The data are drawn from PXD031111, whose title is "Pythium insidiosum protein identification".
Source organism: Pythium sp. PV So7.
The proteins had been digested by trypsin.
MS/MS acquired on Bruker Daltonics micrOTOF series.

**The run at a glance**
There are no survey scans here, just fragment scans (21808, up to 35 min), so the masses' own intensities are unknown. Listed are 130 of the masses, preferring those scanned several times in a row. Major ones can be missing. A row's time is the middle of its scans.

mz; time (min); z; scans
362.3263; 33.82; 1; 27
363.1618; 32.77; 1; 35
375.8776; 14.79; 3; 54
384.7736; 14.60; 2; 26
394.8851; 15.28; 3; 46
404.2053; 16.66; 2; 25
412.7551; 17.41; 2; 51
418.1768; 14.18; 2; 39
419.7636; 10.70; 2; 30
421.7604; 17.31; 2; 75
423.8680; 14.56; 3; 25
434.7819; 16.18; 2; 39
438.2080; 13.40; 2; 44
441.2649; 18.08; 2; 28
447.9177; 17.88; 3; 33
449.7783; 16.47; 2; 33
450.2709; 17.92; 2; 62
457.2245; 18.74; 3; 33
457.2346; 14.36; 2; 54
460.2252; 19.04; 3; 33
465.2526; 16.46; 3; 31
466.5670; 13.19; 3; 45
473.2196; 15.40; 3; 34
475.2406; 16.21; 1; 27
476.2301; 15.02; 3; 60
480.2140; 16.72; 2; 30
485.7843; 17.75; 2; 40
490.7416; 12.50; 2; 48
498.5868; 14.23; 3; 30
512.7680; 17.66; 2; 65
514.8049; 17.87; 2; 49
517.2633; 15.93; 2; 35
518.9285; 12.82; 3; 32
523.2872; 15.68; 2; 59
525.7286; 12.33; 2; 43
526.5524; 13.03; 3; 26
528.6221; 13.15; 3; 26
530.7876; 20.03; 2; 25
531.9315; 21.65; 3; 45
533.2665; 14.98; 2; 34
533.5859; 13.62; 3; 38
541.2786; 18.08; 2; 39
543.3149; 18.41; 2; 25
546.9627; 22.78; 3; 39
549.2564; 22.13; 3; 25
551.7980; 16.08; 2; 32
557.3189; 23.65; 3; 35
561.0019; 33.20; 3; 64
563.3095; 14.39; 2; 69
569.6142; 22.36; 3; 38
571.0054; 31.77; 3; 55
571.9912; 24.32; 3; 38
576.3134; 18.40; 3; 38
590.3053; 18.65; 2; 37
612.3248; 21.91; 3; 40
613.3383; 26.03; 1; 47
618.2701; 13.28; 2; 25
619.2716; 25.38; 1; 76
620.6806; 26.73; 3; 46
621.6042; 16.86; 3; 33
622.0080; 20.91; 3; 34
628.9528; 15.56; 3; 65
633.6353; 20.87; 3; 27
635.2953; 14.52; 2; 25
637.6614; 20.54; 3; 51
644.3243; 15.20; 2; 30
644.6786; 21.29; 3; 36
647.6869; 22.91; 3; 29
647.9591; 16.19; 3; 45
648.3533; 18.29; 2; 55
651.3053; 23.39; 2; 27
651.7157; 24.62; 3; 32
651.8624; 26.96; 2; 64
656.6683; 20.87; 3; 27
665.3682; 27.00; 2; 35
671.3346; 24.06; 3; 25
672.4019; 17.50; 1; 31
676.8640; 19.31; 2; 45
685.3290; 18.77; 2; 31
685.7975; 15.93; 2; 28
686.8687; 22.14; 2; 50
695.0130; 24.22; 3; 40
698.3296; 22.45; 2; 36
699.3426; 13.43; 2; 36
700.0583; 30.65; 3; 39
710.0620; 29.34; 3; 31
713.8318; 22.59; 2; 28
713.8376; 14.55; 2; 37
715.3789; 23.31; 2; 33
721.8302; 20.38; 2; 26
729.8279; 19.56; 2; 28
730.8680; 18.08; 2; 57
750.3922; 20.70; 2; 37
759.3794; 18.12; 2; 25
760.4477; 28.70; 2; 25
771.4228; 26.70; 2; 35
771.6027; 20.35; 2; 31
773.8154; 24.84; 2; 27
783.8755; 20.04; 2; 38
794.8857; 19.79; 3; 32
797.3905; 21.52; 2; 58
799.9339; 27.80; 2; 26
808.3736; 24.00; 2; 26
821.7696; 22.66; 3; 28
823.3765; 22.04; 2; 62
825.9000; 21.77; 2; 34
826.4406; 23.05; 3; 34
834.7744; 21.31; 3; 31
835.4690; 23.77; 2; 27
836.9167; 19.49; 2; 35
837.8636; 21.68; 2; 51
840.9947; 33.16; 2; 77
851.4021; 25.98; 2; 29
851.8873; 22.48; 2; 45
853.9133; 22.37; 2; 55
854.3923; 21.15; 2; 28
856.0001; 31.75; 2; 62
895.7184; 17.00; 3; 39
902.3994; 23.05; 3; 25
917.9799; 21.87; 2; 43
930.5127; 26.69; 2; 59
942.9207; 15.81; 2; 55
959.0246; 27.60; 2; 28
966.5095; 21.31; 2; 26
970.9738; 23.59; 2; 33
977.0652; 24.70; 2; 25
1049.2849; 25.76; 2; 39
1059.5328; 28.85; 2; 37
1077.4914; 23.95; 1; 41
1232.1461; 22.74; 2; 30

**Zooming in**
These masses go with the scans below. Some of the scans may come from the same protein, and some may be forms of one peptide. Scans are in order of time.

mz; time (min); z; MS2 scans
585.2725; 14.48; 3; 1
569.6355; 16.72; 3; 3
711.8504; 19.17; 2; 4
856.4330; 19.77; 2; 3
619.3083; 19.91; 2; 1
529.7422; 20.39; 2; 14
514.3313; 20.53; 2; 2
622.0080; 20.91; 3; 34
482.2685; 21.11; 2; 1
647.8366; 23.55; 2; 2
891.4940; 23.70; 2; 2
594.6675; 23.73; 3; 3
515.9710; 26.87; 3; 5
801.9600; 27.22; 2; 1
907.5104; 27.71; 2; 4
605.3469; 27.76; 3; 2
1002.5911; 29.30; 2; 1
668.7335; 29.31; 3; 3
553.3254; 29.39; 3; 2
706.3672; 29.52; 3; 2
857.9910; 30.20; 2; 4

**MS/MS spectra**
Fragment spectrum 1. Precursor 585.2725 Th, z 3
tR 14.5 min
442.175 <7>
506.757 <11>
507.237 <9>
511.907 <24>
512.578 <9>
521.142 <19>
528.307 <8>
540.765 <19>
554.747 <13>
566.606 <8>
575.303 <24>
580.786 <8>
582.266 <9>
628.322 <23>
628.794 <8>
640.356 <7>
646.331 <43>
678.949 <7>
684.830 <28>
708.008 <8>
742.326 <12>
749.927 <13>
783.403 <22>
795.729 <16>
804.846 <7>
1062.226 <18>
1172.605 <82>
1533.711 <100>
Candidate sequences:
#1 GYYDKDGTAHAGWAGGK (90%)
Fragment ions: 575.303 y6+, 783.403 y8+, 506.757 y11++, 628.322 y13++, 554.747 b10++

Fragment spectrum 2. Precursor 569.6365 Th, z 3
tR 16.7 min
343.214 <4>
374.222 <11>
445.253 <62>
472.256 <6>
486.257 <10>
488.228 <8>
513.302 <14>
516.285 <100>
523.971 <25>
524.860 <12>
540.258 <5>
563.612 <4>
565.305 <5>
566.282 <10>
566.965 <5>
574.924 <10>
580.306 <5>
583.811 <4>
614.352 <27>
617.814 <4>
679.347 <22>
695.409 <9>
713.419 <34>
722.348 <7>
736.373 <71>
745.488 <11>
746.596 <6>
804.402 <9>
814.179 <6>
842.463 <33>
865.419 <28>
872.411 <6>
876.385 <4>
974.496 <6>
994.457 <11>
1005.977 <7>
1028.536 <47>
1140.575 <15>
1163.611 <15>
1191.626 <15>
Candidate sequences:
#1 VGKDLTVEEGYAAAQR (99%)
Fragment ions: 445.253 y4+, 516.285 y5+, 679.347 y6+, 736.373 y7+, 865.419 y8+, 994.457 y9+, 804.402 y15++, 513.302 b5+, 614.352 b6+, 713.419 b7+, 842.463 b8+, 486.257 b9++, 1028.536 b10+, 695.409 b7-H2O+

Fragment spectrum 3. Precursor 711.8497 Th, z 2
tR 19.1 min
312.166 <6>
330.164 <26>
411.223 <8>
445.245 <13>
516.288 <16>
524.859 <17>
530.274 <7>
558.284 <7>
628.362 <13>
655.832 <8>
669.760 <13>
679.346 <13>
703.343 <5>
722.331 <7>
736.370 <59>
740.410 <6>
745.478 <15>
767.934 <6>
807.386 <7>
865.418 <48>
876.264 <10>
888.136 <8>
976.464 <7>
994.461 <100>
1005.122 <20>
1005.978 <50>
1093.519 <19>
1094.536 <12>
Compared with scan 2, this peptide measures about 284.20 Da lighter. The peaks in common include that scan's y4+, y5+, y6+, y7+, y8+ and y9+.
Candidate sequences:
#1 DLTVEEGYAAAQR (99%)
Fragment ions: 445.245 y4+, 516.288 y5+, 679.346 y6+, 736.370 y7+, 865.418 y8+, 994.461 y9+, 1093.519 y10+, 330.164 b3+, 558.284 b5+, 976.464 y9-H2O+, 411.223 b4-H2O+, 703.343 prec-NH3++

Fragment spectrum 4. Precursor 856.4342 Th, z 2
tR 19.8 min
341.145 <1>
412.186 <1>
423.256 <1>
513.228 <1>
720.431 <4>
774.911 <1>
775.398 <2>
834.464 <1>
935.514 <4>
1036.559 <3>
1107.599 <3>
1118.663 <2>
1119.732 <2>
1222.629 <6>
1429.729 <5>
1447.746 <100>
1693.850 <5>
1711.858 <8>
Candidate sequences:
#1 YTPQDATTNPSLLYK (99%)
Fragment ions: 423.256 y3+, 720.431 y6+, 834.464 y7+, 935.514 y8+, 1036.559 y9+, 1107.599 y10+, 1222.629 y11+, 1447.746 y13+, 774.911 y14++, 1429.729 y13-H2O+, 341.145 int PQD, 513.228 int PQDAT

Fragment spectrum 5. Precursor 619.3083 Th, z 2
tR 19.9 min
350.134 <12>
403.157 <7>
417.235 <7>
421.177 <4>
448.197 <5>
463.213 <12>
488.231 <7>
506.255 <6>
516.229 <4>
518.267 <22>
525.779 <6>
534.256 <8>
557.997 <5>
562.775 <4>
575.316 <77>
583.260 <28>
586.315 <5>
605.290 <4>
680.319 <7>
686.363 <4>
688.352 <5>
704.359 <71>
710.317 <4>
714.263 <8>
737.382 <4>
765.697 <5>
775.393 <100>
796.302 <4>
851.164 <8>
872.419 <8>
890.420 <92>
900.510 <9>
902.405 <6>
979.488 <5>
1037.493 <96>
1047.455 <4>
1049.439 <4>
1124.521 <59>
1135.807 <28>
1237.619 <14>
Candidate sequences:
#1 LSFDAEGTIER (99%)
Fragment ions: 575.316 y5+, 704.359 y6+, 775.393 y7+, 890.420 y8+, 1037.493 y9+, 1124.521 y10+, 463.213 b4+, 534.256 b5+, 872.419 y8-H2O+, 350.134 int SFD

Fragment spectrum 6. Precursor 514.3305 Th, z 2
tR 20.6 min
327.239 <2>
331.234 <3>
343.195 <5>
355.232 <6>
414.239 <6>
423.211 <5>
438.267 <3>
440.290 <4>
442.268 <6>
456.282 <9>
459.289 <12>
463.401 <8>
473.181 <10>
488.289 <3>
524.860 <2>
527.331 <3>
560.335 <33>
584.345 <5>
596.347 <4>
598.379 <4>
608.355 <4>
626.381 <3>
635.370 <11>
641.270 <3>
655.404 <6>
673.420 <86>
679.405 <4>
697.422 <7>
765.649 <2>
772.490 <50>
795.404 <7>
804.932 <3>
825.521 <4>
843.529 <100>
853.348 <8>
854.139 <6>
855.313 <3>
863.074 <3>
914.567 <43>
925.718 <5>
Candidate sequences:
#1 LAAVLTQLAK (99%)
Fragment ions: 331.234 y3+, 459.289 y4+, 560.335 y5+, 673.420 y6+, 772.490 y7+, 843.529 y8+, 914.567 y9+, 355.232 b4+, 697.422 b7+, 442.268 y4-NH3+, 655.404 y6-H2O+, 825.521 y8-H2O+, 679.405 b7-H2O+, 327.239 a4+, 343.195 int LTQ, 456.282 int LTQL

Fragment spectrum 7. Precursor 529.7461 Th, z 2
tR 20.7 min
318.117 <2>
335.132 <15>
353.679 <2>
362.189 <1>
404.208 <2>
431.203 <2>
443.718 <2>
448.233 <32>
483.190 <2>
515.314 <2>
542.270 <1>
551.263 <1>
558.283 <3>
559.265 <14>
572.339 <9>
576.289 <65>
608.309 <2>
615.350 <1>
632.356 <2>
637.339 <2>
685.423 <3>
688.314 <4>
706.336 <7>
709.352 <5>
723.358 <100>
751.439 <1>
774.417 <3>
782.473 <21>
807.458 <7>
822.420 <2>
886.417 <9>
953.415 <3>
Candidate sequences:
#1 DGYFQLC[+57.0215]R (99%)
Fragment ions: 448.233 y3+, 576.289 y4+, 723.358 y5+, 362.189 y5++, 886.417 y6+, 443.718 y6++, 483.190 b4+, 318.117 y2-NH3+, 431.203 y3-NH3+, 558.283 y4-H2O+, 559.265 y4-NH3+, 706.336 y5-NH3+
Probably co-isolated: LYPLGPSIAK, 2+, precursor 529.82. Ions: 515.314 y5+, 572.339 y6+, 685.423 y7+, 782.473 y8+

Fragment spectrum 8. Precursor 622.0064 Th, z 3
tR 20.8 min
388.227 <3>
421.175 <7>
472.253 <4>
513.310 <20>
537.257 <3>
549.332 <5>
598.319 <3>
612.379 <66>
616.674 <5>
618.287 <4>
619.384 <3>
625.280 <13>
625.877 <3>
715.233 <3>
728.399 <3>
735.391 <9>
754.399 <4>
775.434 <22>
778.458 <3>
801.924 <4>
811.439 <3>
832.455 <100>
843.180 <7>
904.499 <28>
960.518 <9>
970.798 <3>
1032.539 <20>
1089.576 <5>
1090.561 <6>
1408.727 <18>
Candidate sequences: no peptide assigned

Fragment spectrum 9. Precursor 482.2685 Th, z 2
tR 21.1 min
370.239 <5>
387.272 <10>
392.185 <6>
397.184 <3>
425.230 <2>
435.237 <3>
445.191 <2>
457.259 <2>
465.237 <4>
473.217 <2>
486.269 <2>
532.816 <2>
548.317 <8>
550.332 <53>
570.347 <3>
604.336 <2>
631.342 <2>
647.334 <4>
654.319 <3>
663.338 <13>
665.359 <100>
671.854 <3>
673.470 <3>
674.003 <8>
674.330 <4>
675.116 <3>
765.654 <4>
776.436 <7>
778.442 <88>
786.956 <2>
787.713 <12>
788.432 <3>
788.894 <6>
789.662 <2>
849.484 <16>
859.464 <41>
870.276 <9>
Candidate sequences:
#1 NALDYLVR (99%)
Fragment ions: 387.272 y3+, 550.332 y4+, 665.359 y5+, 778.442 y6+, 849.484 y7+, 370.239 y3-NH3+

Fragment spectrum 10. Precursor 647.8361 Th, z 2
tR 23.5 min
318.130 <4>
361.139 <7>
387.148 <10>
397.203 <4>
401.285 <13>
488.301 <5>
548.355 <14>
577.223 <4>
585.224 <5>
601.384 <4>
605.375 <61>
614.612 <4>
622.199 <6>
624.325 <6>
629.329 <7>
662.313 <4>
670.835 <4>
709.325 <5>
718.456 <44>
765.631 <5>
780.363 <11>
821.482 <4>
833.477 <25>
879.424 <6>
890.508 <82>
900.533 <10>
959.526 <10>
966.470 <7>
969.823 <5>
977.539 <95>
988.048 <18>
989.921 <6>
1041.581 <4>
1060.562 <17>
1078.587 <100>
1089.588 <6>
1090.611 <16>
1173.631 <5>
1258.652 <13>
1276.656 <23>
Candidate sequences:
#1 SETSGDLGFLLR (99%)
Fragment ions: 401.285 y3+, 548.355 y4+, 605.375 y5+, 718.456 y6+, 833.477 y7+, 890.508 y8+, 977.539 y9+, 1078.587 y10+, 318.130 b3+, 959.526 y9-H2O+, 387.148 b4-H2O+

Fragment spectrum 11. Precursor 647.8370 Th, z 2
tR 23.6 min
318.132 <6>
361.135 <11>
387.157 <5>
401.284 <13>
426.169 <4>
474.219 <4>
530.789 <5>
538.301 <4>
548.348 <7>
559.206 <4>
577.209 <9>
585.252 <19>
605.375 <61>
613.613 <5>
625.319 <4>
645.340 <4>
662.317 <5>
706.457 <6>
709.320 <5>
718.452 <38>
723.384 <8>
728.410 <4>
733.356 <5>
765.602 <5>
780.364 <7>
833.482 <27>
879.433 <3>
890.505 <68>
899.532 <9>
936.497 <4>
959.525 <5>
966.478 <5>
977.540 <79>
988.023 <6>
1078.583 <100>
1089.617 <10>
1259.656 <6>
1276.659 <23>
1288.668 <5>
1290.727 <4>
Same precursor as scan 10 and at about the same time. Recurring here: that scan's y3+, y4+, y5+, y6+, y7+, y8+, y9+ and y10+.
Candidate sequences:
#1 SETSGDLGFLLR (99%)
Fragment ions: 401.284 y3+, 548.348 y4+, 605.375 y5+, 718.452 y6+, 833.482 y7+, 890.505 y8+, 977.540 y9+, 1078.583 y10+, 318.132 b3+, 577.209 b6+, 959.525 y9-H2O+, 530.789 y10-H2O++, 387.157 b4-H2O+, 559.206 b6-H2O+, 361.135 int TSGD

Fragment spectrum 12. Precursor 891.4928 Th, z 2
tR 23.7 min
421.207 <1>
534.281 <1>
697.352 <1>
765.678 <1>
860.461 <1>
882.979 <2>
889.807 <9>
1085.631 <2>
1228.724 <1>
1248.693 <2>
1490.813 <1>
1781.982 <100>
Candidate sequences:
#1 YKELYNQSLLELIR (90%)
Fragment ions: 1085.631 y9+, 1248.693 y10+, 1490.813 y12+, 421.207 b3+, 697.352 b5+, 882.979 prec-NH3++, 1781.982 prec+

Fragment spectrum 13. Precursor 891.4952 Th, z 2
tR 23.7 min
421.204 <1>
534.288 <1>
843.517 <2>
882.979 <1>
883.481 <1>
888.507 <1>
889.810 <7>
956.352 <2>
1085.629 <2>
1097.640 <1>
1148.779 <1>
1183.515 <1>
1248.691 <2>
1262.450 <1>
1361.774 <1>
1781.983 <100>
The same precursor as scan 12 and at about the same time. Recurring here: that scan's b3+, y9+ and y10+.
Candidate sequences:
#1 YKELYNQSLLELIR (90%)
Fragment ions: 843.517 y7+, 1085.629 y9+, 1248.691 y10+, 1361.774 y11+, 421.204 b3+, 534.288 b4+, 882.979 prec-NH3++, 883.481 prec-NH3++ isotope

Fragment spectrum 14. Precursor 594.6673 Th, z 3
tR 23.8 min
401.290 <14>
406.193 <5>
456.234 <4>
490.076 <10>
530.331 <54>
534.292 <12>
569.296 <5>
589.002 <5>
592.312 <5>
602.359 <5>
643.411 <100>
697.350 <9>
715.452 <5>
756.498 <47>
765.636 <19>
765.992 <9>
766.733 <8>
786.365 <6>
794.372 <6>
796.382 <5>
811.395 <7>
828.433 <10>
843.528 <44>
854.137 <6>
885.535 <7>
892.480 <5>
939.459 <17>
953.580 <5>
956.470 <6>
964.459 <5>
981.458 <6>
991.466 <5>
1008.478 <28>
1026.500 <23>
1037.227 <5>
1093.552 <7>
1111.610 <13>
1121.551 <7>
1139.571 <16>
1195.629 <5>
Candidate sequences:
#1 YKELYNQSLLELIR (99%)
Fragment ions: 401.290 y3+, 530.331 y4+, 643.411 y5+, 756.498 y6+, 843.528 y7+, 534.292 b4+, 697.350 b5+, 811.395 b6+, 939.459 b7+, 1026.500 b8+, 1139.571 b9+, 953.580 y8-H2O+, 794.372 b6-NH3+, 1008.478 b8-H2O+, 1121.551 b9-H2O+

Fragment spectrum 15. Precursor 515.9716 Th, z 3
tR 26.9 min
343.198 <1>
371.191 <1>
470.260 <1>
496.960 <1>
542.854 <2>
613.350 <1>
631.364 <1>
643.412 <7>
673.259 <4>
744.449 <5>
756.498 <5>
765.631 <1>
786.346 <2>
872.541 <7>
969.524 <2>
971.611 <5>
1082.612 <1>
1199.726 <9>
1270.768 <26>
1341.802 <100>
Candidate sequences:
#1 GFAADIVKLEEILK (99%)
Fragment ions: 631.364 y5+, 744.449 y6+, 872.541 y7+, 971.611 y8+, 542.854 y9++, 1199.726 y10+, 1270.768 y11+, 1341.802 y12+, 496.960 y13+++, 613.350 y5-H2O+, 371.191 int AADI

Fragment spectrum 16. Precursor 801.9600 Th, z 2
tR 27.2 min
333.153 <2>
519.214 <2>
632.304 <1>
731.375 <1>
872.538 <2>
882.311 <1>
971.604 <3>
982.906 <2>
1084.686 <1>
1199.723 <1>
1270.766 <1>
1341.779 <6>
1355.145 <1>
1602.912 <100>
Candidate sequences:
#1 [+57.0215]-GFAADIVKLEEILK (35%)
Fragment ions: 872.538 y7+, 971.604 y8+, 1084.686 y9+, 1199.723 y10+, 1270.766 y11+, 1341.779 y12+, 333.153 b3+, 519.214 b5+, 632.304 b6+, 731.375 b7+

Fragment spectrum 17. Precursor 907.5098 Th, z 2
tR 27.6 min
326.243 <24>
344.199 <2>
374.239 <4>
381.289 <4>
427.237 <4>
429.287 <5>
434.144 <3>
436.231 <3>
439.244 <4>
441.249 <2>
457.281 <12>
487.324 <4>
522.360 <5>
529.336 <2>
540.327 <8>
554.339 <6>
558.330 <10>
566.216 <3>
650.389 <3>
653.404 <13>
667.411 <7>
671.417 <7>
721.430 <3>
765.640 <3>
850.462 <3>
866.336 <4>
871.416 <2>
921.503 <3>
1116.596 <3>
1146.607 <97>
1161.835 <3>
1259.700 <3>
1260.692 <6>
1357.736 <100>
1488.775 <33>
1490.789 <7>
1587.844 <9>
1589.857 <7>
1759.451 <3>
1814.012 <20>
Candidate sequences:
#1 LIVMPLPEAEAYILNK (99%)
Fragment ions: 374.239 y3+, 487.324 y4+, 650.389 y5+, 721.430 y6+, 850.462 y7+, 921.503 y8+, 1260.692 y11+, 1357.736 y12+, 1488.775 y13+, 1587.844 y14+, 326.243 b3+, 457.281 b4+, 554.339 b5+, 667.411 b6+, 1146.607 b11-H2O+, 429.287 a4+, 1814.012 prec+, 344.199 int IVM

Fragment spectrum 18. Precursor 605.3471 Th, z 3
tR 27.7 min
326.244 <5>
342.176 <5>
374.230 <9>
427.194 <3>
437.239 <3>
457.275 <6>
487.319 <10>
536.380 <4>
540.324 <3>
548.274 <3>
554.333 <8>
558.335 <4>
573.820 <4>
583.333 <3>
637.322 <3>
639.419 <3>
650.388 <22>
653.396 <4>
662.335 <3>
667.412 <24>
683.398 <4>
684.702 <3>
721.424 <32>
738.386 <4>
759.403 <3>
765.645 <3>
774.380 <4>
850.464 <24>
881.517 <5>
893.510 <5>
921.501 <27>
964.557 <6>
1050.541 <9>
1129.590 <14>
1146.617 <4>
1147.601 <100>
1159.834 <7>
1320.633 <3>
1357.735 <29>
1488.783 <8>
The same neutral mass as scan 17, at another charge and at about the same time. Recurring here: that scan's b6+, y4+, y5+, y6+, y7+, y8+, y12+ and y13+.
Candidate sequences:
#1 LIVMPLPEAEAYILNK (99%)
Fragment ions: 487.319 y4+, 650.388 y5+, 721.424 y6+, 850.464 y7+, 921.501 y8+, 1050.541 y9+, 1147.601 y10+, 1357.735 y12+, 1488.783 y13+, 326.244 b3+, 554.333 b5+, 667.412 b6+, 893.510 b8+, 964.557 b9+, 1129.590 y10-H2O+, 1146.617 b11-H2O+, 437.239 int PLPE, 637.322 int PLPEAE

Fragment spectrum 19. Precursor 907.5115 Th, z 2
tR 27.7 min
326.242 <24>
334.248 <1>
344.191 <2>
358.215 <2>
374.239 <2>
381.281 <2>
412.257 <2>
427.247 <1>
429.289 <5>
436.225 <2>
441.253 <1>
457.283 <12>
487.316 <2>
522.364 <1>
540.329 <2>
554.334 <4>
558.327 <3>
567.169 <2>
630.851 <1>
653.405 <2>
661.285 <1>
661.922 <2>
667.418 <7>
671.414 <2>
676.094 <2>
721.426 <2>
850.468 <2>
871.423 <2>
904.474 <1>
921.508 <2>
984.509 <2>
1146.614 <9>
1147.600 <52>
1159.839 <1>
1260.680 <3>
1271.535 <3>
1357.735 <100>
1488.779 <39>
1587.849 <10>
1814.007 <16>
The same precursor as scan 17 and at about the same time. Shared peaks include that scan's y4+, y6+, y7+, y8+, y11+, y12+, y13+ and y14+.
Candidate sequences:
#1 LIVMPLPEAEAYILNK (99%)
Fragment ions: 374.239 y3+, 487.316 y4+, 721.426 y6+, 850.468 y7+, 921.508 y8+, 1147.600 y10+, 1260.680 y11+, 630.851 y11++, 1357.735 y12+, 1488.779 y13+, 1587.849 y14+, 326.242 b3+, 457.283 b4+, 554.334 b5+, 667.418 b6+, 904.474 y8-NH3+, 1146.614 b11-H2O+, 429.289 a4+, 1814.007 prec+, 441.253 int IVMP, 661.285 int PEAEAY

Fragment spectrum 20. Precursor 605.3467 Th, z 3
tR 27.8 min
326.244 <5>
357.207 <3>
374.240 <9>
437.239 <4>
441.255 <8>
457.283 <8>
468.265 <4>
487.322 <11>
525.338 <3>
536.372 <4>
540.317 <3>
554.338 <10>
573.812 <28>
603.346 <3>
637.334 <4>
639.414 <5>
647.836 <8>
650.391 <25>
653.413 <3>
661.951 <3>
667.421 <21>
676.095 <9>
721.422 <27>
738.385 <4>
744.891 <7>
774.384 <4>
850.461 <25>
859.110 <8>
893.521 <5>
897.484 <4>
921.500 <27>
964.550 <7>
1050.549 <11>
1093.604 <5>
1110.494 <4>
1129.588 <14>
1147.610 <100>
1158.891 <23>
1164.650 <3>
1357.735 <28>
The same precursor as scan 18 and at about the same time. The peaks in common include scan 18's y4+, y5+, y6+, y7+, y8+, y9+, y10+ and y12+.
Candidate sequences:
#1 LIVMPLPEAEAYILNK (99%)
Fragment ions: 374.240 y3+, 487.322 y4+, 650.391 y5+, 721.422 y6+, 850.461 y7+, 921.500 y8+, 1050.549 y9+, 1147.610 y10+, 1357.735 y12+, 744.891 y13++, 326.244 b3+, 457.283 b4+, 554.338 b5+, 667.421 b6+, 893.521 b8+, 964.550 b9+, 1093.604 b10+, 1164.650 b11+, 357.207 y3-NH3+, 1129.588 y10-H2O+, 437.239 int PLPE, 441.255 int IVMP

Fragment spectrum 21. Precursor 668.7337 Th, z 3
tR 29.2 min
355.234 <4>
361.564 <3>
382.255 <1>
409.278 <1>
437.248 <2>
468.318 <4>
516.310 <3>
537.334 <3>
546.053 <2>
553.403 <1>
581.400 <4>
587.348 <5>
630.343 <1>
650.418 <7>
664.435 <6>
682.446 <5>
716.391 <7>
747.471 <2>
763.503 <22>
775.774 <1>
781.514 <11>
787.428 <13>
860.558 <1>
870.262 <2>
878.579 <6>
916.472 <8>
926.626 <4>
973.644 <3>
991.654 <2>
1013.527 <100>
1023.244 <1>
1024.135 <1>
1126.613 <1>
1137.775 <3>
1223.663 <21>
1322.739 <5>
Candidate sequences:
#1 [+57.0215]-LLALLTVPLPEAEADIIR (65%)
Fragment ions: 516.310 y4+, 587.348 y5+, 716.391 y6+, 787.428 y7+, 916.472 y8+, 1013.527 y9+, 1126.613 y10+, 1223.663 y11+, 1322.739 y12+, 355.234 b3+, 468.318 b4+, 581.400 b5+, 682.446 b6+, 781.514 b7+, 878.579 b8+, 991.654 b9+, 664.435 b6-H2O+, 763.503 b7-H2O+, 860.558 b8-H2O+, 973.644 b9-H2O+, 553.403 a5+

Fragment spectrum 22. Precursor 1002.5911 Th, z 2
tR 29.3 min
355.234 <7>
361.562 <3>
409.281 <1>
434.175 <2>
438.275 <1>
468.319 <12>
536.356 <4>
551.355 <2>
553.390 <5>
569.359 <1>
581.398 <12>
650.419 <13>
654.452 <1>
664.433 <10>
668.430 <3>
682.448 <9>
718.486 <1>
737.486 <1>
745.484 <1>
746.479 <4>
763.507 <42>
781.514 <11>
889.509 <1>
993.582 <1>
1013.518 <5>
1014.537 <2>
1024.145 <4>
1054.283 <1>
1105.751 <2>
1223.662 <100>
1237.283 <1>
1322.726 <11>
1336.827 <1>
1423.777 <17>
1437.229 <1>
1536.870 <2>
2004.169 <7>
Candidate sequences:
#1 [+57.0215]-LLALLTVPLPEAEADIIR (35%)
Fragment ions: 1013.518 y9+, 1223.662 y11+, 1322.726 y12+, 1423.777 y13+, 1536.870 y14+, 355.234 b3+, 468.319 b4+, 581.398 b5+, 682.448 b6+, 781.514 b7+, 664.433 b6-H2O+, 763.507 b7-H2O+, 654.452 a6+, 993.582 prec-H2O++, 2004.169 prec+

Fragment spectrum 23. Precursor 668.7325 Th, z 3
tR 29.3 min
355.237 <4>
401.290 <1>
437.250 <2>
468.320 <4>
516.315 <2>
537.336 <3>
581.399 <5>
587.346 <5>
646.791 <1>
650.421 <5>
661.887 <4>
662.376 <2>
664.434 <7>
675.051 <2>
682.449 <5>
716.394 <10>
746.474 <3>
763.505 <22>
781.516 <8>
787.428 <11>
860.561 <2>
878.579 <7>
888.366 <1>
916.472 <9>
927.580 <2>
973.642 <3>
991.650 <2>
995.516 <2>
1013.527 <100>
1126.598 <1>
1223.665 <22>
Candidate sequences:
#1 [+57.0215]-LLALLTVPLPEAEADIIR (65%)
Fragment ions: 401.290 y3+, 516.315 y4+, 587.346 y5+, 716.394 y6+, 787.428 y7+, 916.472 y8+, 1013.527 y9+, 1126.598 y10+, 1223.665 y11+, 355.237 b3+, 468.320 b4+, 581.399 b5+, 682.449 b6+, 781.516 b7+, 878.579 b8+, 991.650 b9+, 995.516 y9-H2O+, 664.434 b6-H2O+, 763.505 b7-H2O+, 860.561 b8-H2O+, 973.642 b9-H2O+

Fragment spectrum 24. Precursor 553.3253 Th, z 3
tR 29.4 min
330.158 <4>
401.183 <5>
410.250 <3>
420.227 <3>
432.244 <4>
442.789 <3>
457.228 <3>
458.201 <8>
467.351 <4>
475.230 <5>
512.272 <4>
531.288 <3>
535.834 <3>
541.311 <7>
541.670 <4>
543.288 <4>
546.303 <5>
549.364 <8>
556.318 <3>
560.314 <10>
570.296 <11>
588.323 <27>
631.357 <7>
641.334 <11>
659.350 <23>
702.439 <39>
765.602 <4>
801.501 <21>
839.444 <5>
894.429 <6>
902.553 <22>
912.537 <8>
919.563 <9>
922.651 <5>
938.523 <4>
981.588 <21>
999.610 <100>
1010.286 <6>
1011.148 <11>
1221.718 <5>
Candidate sequences:
#1 QAFAGLAPTVLESLLK (90%)
Fragment ions: 702.439 y6+, 801.501 y7+, 902.553 y8+, 999.610 y9+, 535.834 y10++, 475.230 b5+, 659.350 b7+, 981.588 y9-H2O+, 401.183 b4-NH3+, 458.201 b5-NH3+, 570.296 b6-H2O+, 641.334 b7-H2O+, 839.444 b9-H2O+, 631.357 a7+

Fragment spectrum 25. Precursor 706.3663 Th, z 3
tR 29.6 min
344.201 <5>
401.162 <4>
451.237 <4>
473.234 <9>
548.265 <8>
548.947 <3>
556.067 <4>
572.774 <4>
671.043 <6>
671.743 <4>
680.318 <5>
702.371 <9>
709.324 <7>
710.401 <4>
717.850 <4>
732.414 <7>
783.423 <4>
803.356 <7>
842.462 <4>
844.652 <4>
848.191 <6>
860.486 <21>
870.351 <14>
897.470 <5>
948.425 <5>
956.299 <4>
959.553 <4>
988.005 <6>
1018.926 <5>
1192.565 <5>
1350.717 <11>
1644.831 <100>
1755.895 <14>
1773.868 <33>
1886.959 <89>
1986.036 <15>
Candidate sequences:
#1 MVLEPLELLAEHFESTMK (90%)
Fragment ions: 1192.565 y10+, 717.850 y12++, 1644.831 y14+, 1773.868 y15+, 1886.959 y16+, 1986.036 y17+, 344.201 b3+

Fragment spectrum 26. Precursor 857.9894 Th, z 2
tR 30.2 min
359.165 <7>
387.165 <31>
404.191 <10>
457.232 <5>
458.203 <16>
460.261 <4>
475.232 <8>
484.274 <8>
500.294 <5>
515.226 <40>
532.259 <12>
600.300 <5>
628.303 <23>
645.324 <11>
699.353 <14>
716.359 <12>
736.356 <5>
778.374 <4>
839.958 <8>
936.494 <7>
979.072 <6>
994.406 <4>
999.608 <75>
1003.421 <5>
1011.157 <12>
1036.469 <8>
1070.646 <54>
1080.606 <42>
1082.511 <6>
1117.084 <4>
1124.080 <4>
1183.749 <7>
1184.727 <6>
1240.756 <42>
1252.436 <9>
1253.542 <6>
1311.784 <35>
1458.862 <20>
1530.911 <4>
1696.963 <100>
Candidate sequences: unknown

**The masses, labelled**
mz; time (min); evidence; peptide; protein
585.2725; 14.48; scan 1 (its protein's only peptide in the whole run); GYYDKDGTAHAGWAGGK; glucan endo-1,3-beta-D-glucosidase (A0AAD5M4U6) (rests on one peptide)
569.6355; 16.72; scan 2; VGKDLTVEEGYAAAQR; Endoribonuclease L-PSP/chorismate mutase-like domain-containing protein (A0AAD5QB15)
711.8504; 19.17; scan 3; DLTVEEGYAAAQR; Endoribonuclease L-PSP/chorismate mutase-like domain-containing protein (A0AAD5QB15)
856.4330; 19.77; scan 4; YTPQDATTNPSLLYK; Transaldolase (A0AAD5LJ04)
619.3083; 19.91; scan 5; LSFDAEGTIER; Transaldolase (A0AAD5LJ04)
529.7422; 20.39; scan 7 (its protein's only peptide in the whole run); DGYFQLC[+57.0215]R; Uncharacterized protein (A0AAD5M5M6) (rests on one peptide)
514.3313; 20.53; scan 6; LAAVLTQLAK; S1/P1 nuclease (A0AAD5LTQ2)
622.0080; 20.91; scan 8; unknown; -
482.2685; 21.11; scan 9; NALDYLVR; Annexin (Annexin) Family (A0AAD5QEW2)
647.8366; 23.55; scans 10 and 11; SETSGDLGFLLR; Annexin (Annexin) Family (A0AAD5QEW2)
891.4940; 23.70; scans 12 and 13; YKELYNQSLLELIR; Annexin (Annexin) Family (A0AAD5QEW2)
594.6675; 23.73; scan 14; YKELYNQSLLELIR; Annexin (Annexin) Family (A0AAD5QEW2)
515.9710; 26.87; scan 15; GFAADIVKLEEILK; Transaldolase (A0AAD5LJ04)
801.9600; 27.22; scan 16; [+57.0215]-GFAADIVKLEEILK (only a guess); Transaldolase (A0AAD5LJ04), if the peptide is right
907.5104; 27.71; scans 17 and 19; LIVMPLPEAEAYILNK; Annexin (Annexin) Family (A0AAD5QEW2)
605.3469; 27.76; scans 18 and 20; LIVMPLPEAEAYILNK; Annexin (Annexin) Family (A0AAD5QEW2)
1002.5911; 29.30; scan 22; [+57.0215]-LLALLTVPLPEAEADIIR (only a guess); Annexin (A0AAD5LPN3), if the peptide is right
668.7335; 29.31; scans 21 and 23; [+57.0215]-LLALLTVPLPEAEADIIR (uncertain); Annexin (A0AAD5LPN3), if the peptide is right
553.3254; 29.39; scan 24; QAFAGLAPTVLESLLK; S1/P1 nuclease (A0AAD5LTQ2)
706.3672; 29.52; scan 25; MVLEPLELLAEHFESTMK; Annexin (A0AAD5LPN3)
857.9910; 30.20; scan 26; unknown; -

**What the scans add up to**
- Scans 2 and 3: 2 peptides of Endoribonuclease L-PSP/chorismate mutase-like domain-containing protein (P43SY_007886, A0AAD5QB15, Pythium insidiosum). These scans cover residues 54-69 of its 162 residues.
- Scans 4, 5 and 15: 3 peptides of Transaldolase (P43SY_006196, A0AAD5LJ04, Pythium insidiosum). These scans cover residues 37-51, 113-123 and 316-329 of its 334 residues. Scan 16 may belong here too.
- Scans 6 and 24: 2 peptides of S1/P1 nuclease (P43SY_002586, A0AAD5LTQ2, Pythium insidiosum). These scans cover residues 122-137 and 319-328 of its 336 residues.
- Scans 9, 10, 11, 12, 13, 14, 17, 18, 19 and 20: 4 peptides of Annexin (Annexin) Family (P43SY_008530, A0AAD5QEW2, Pythium insidiosum). These scans cover residues 64-105 and 244-251 of its 332 residues.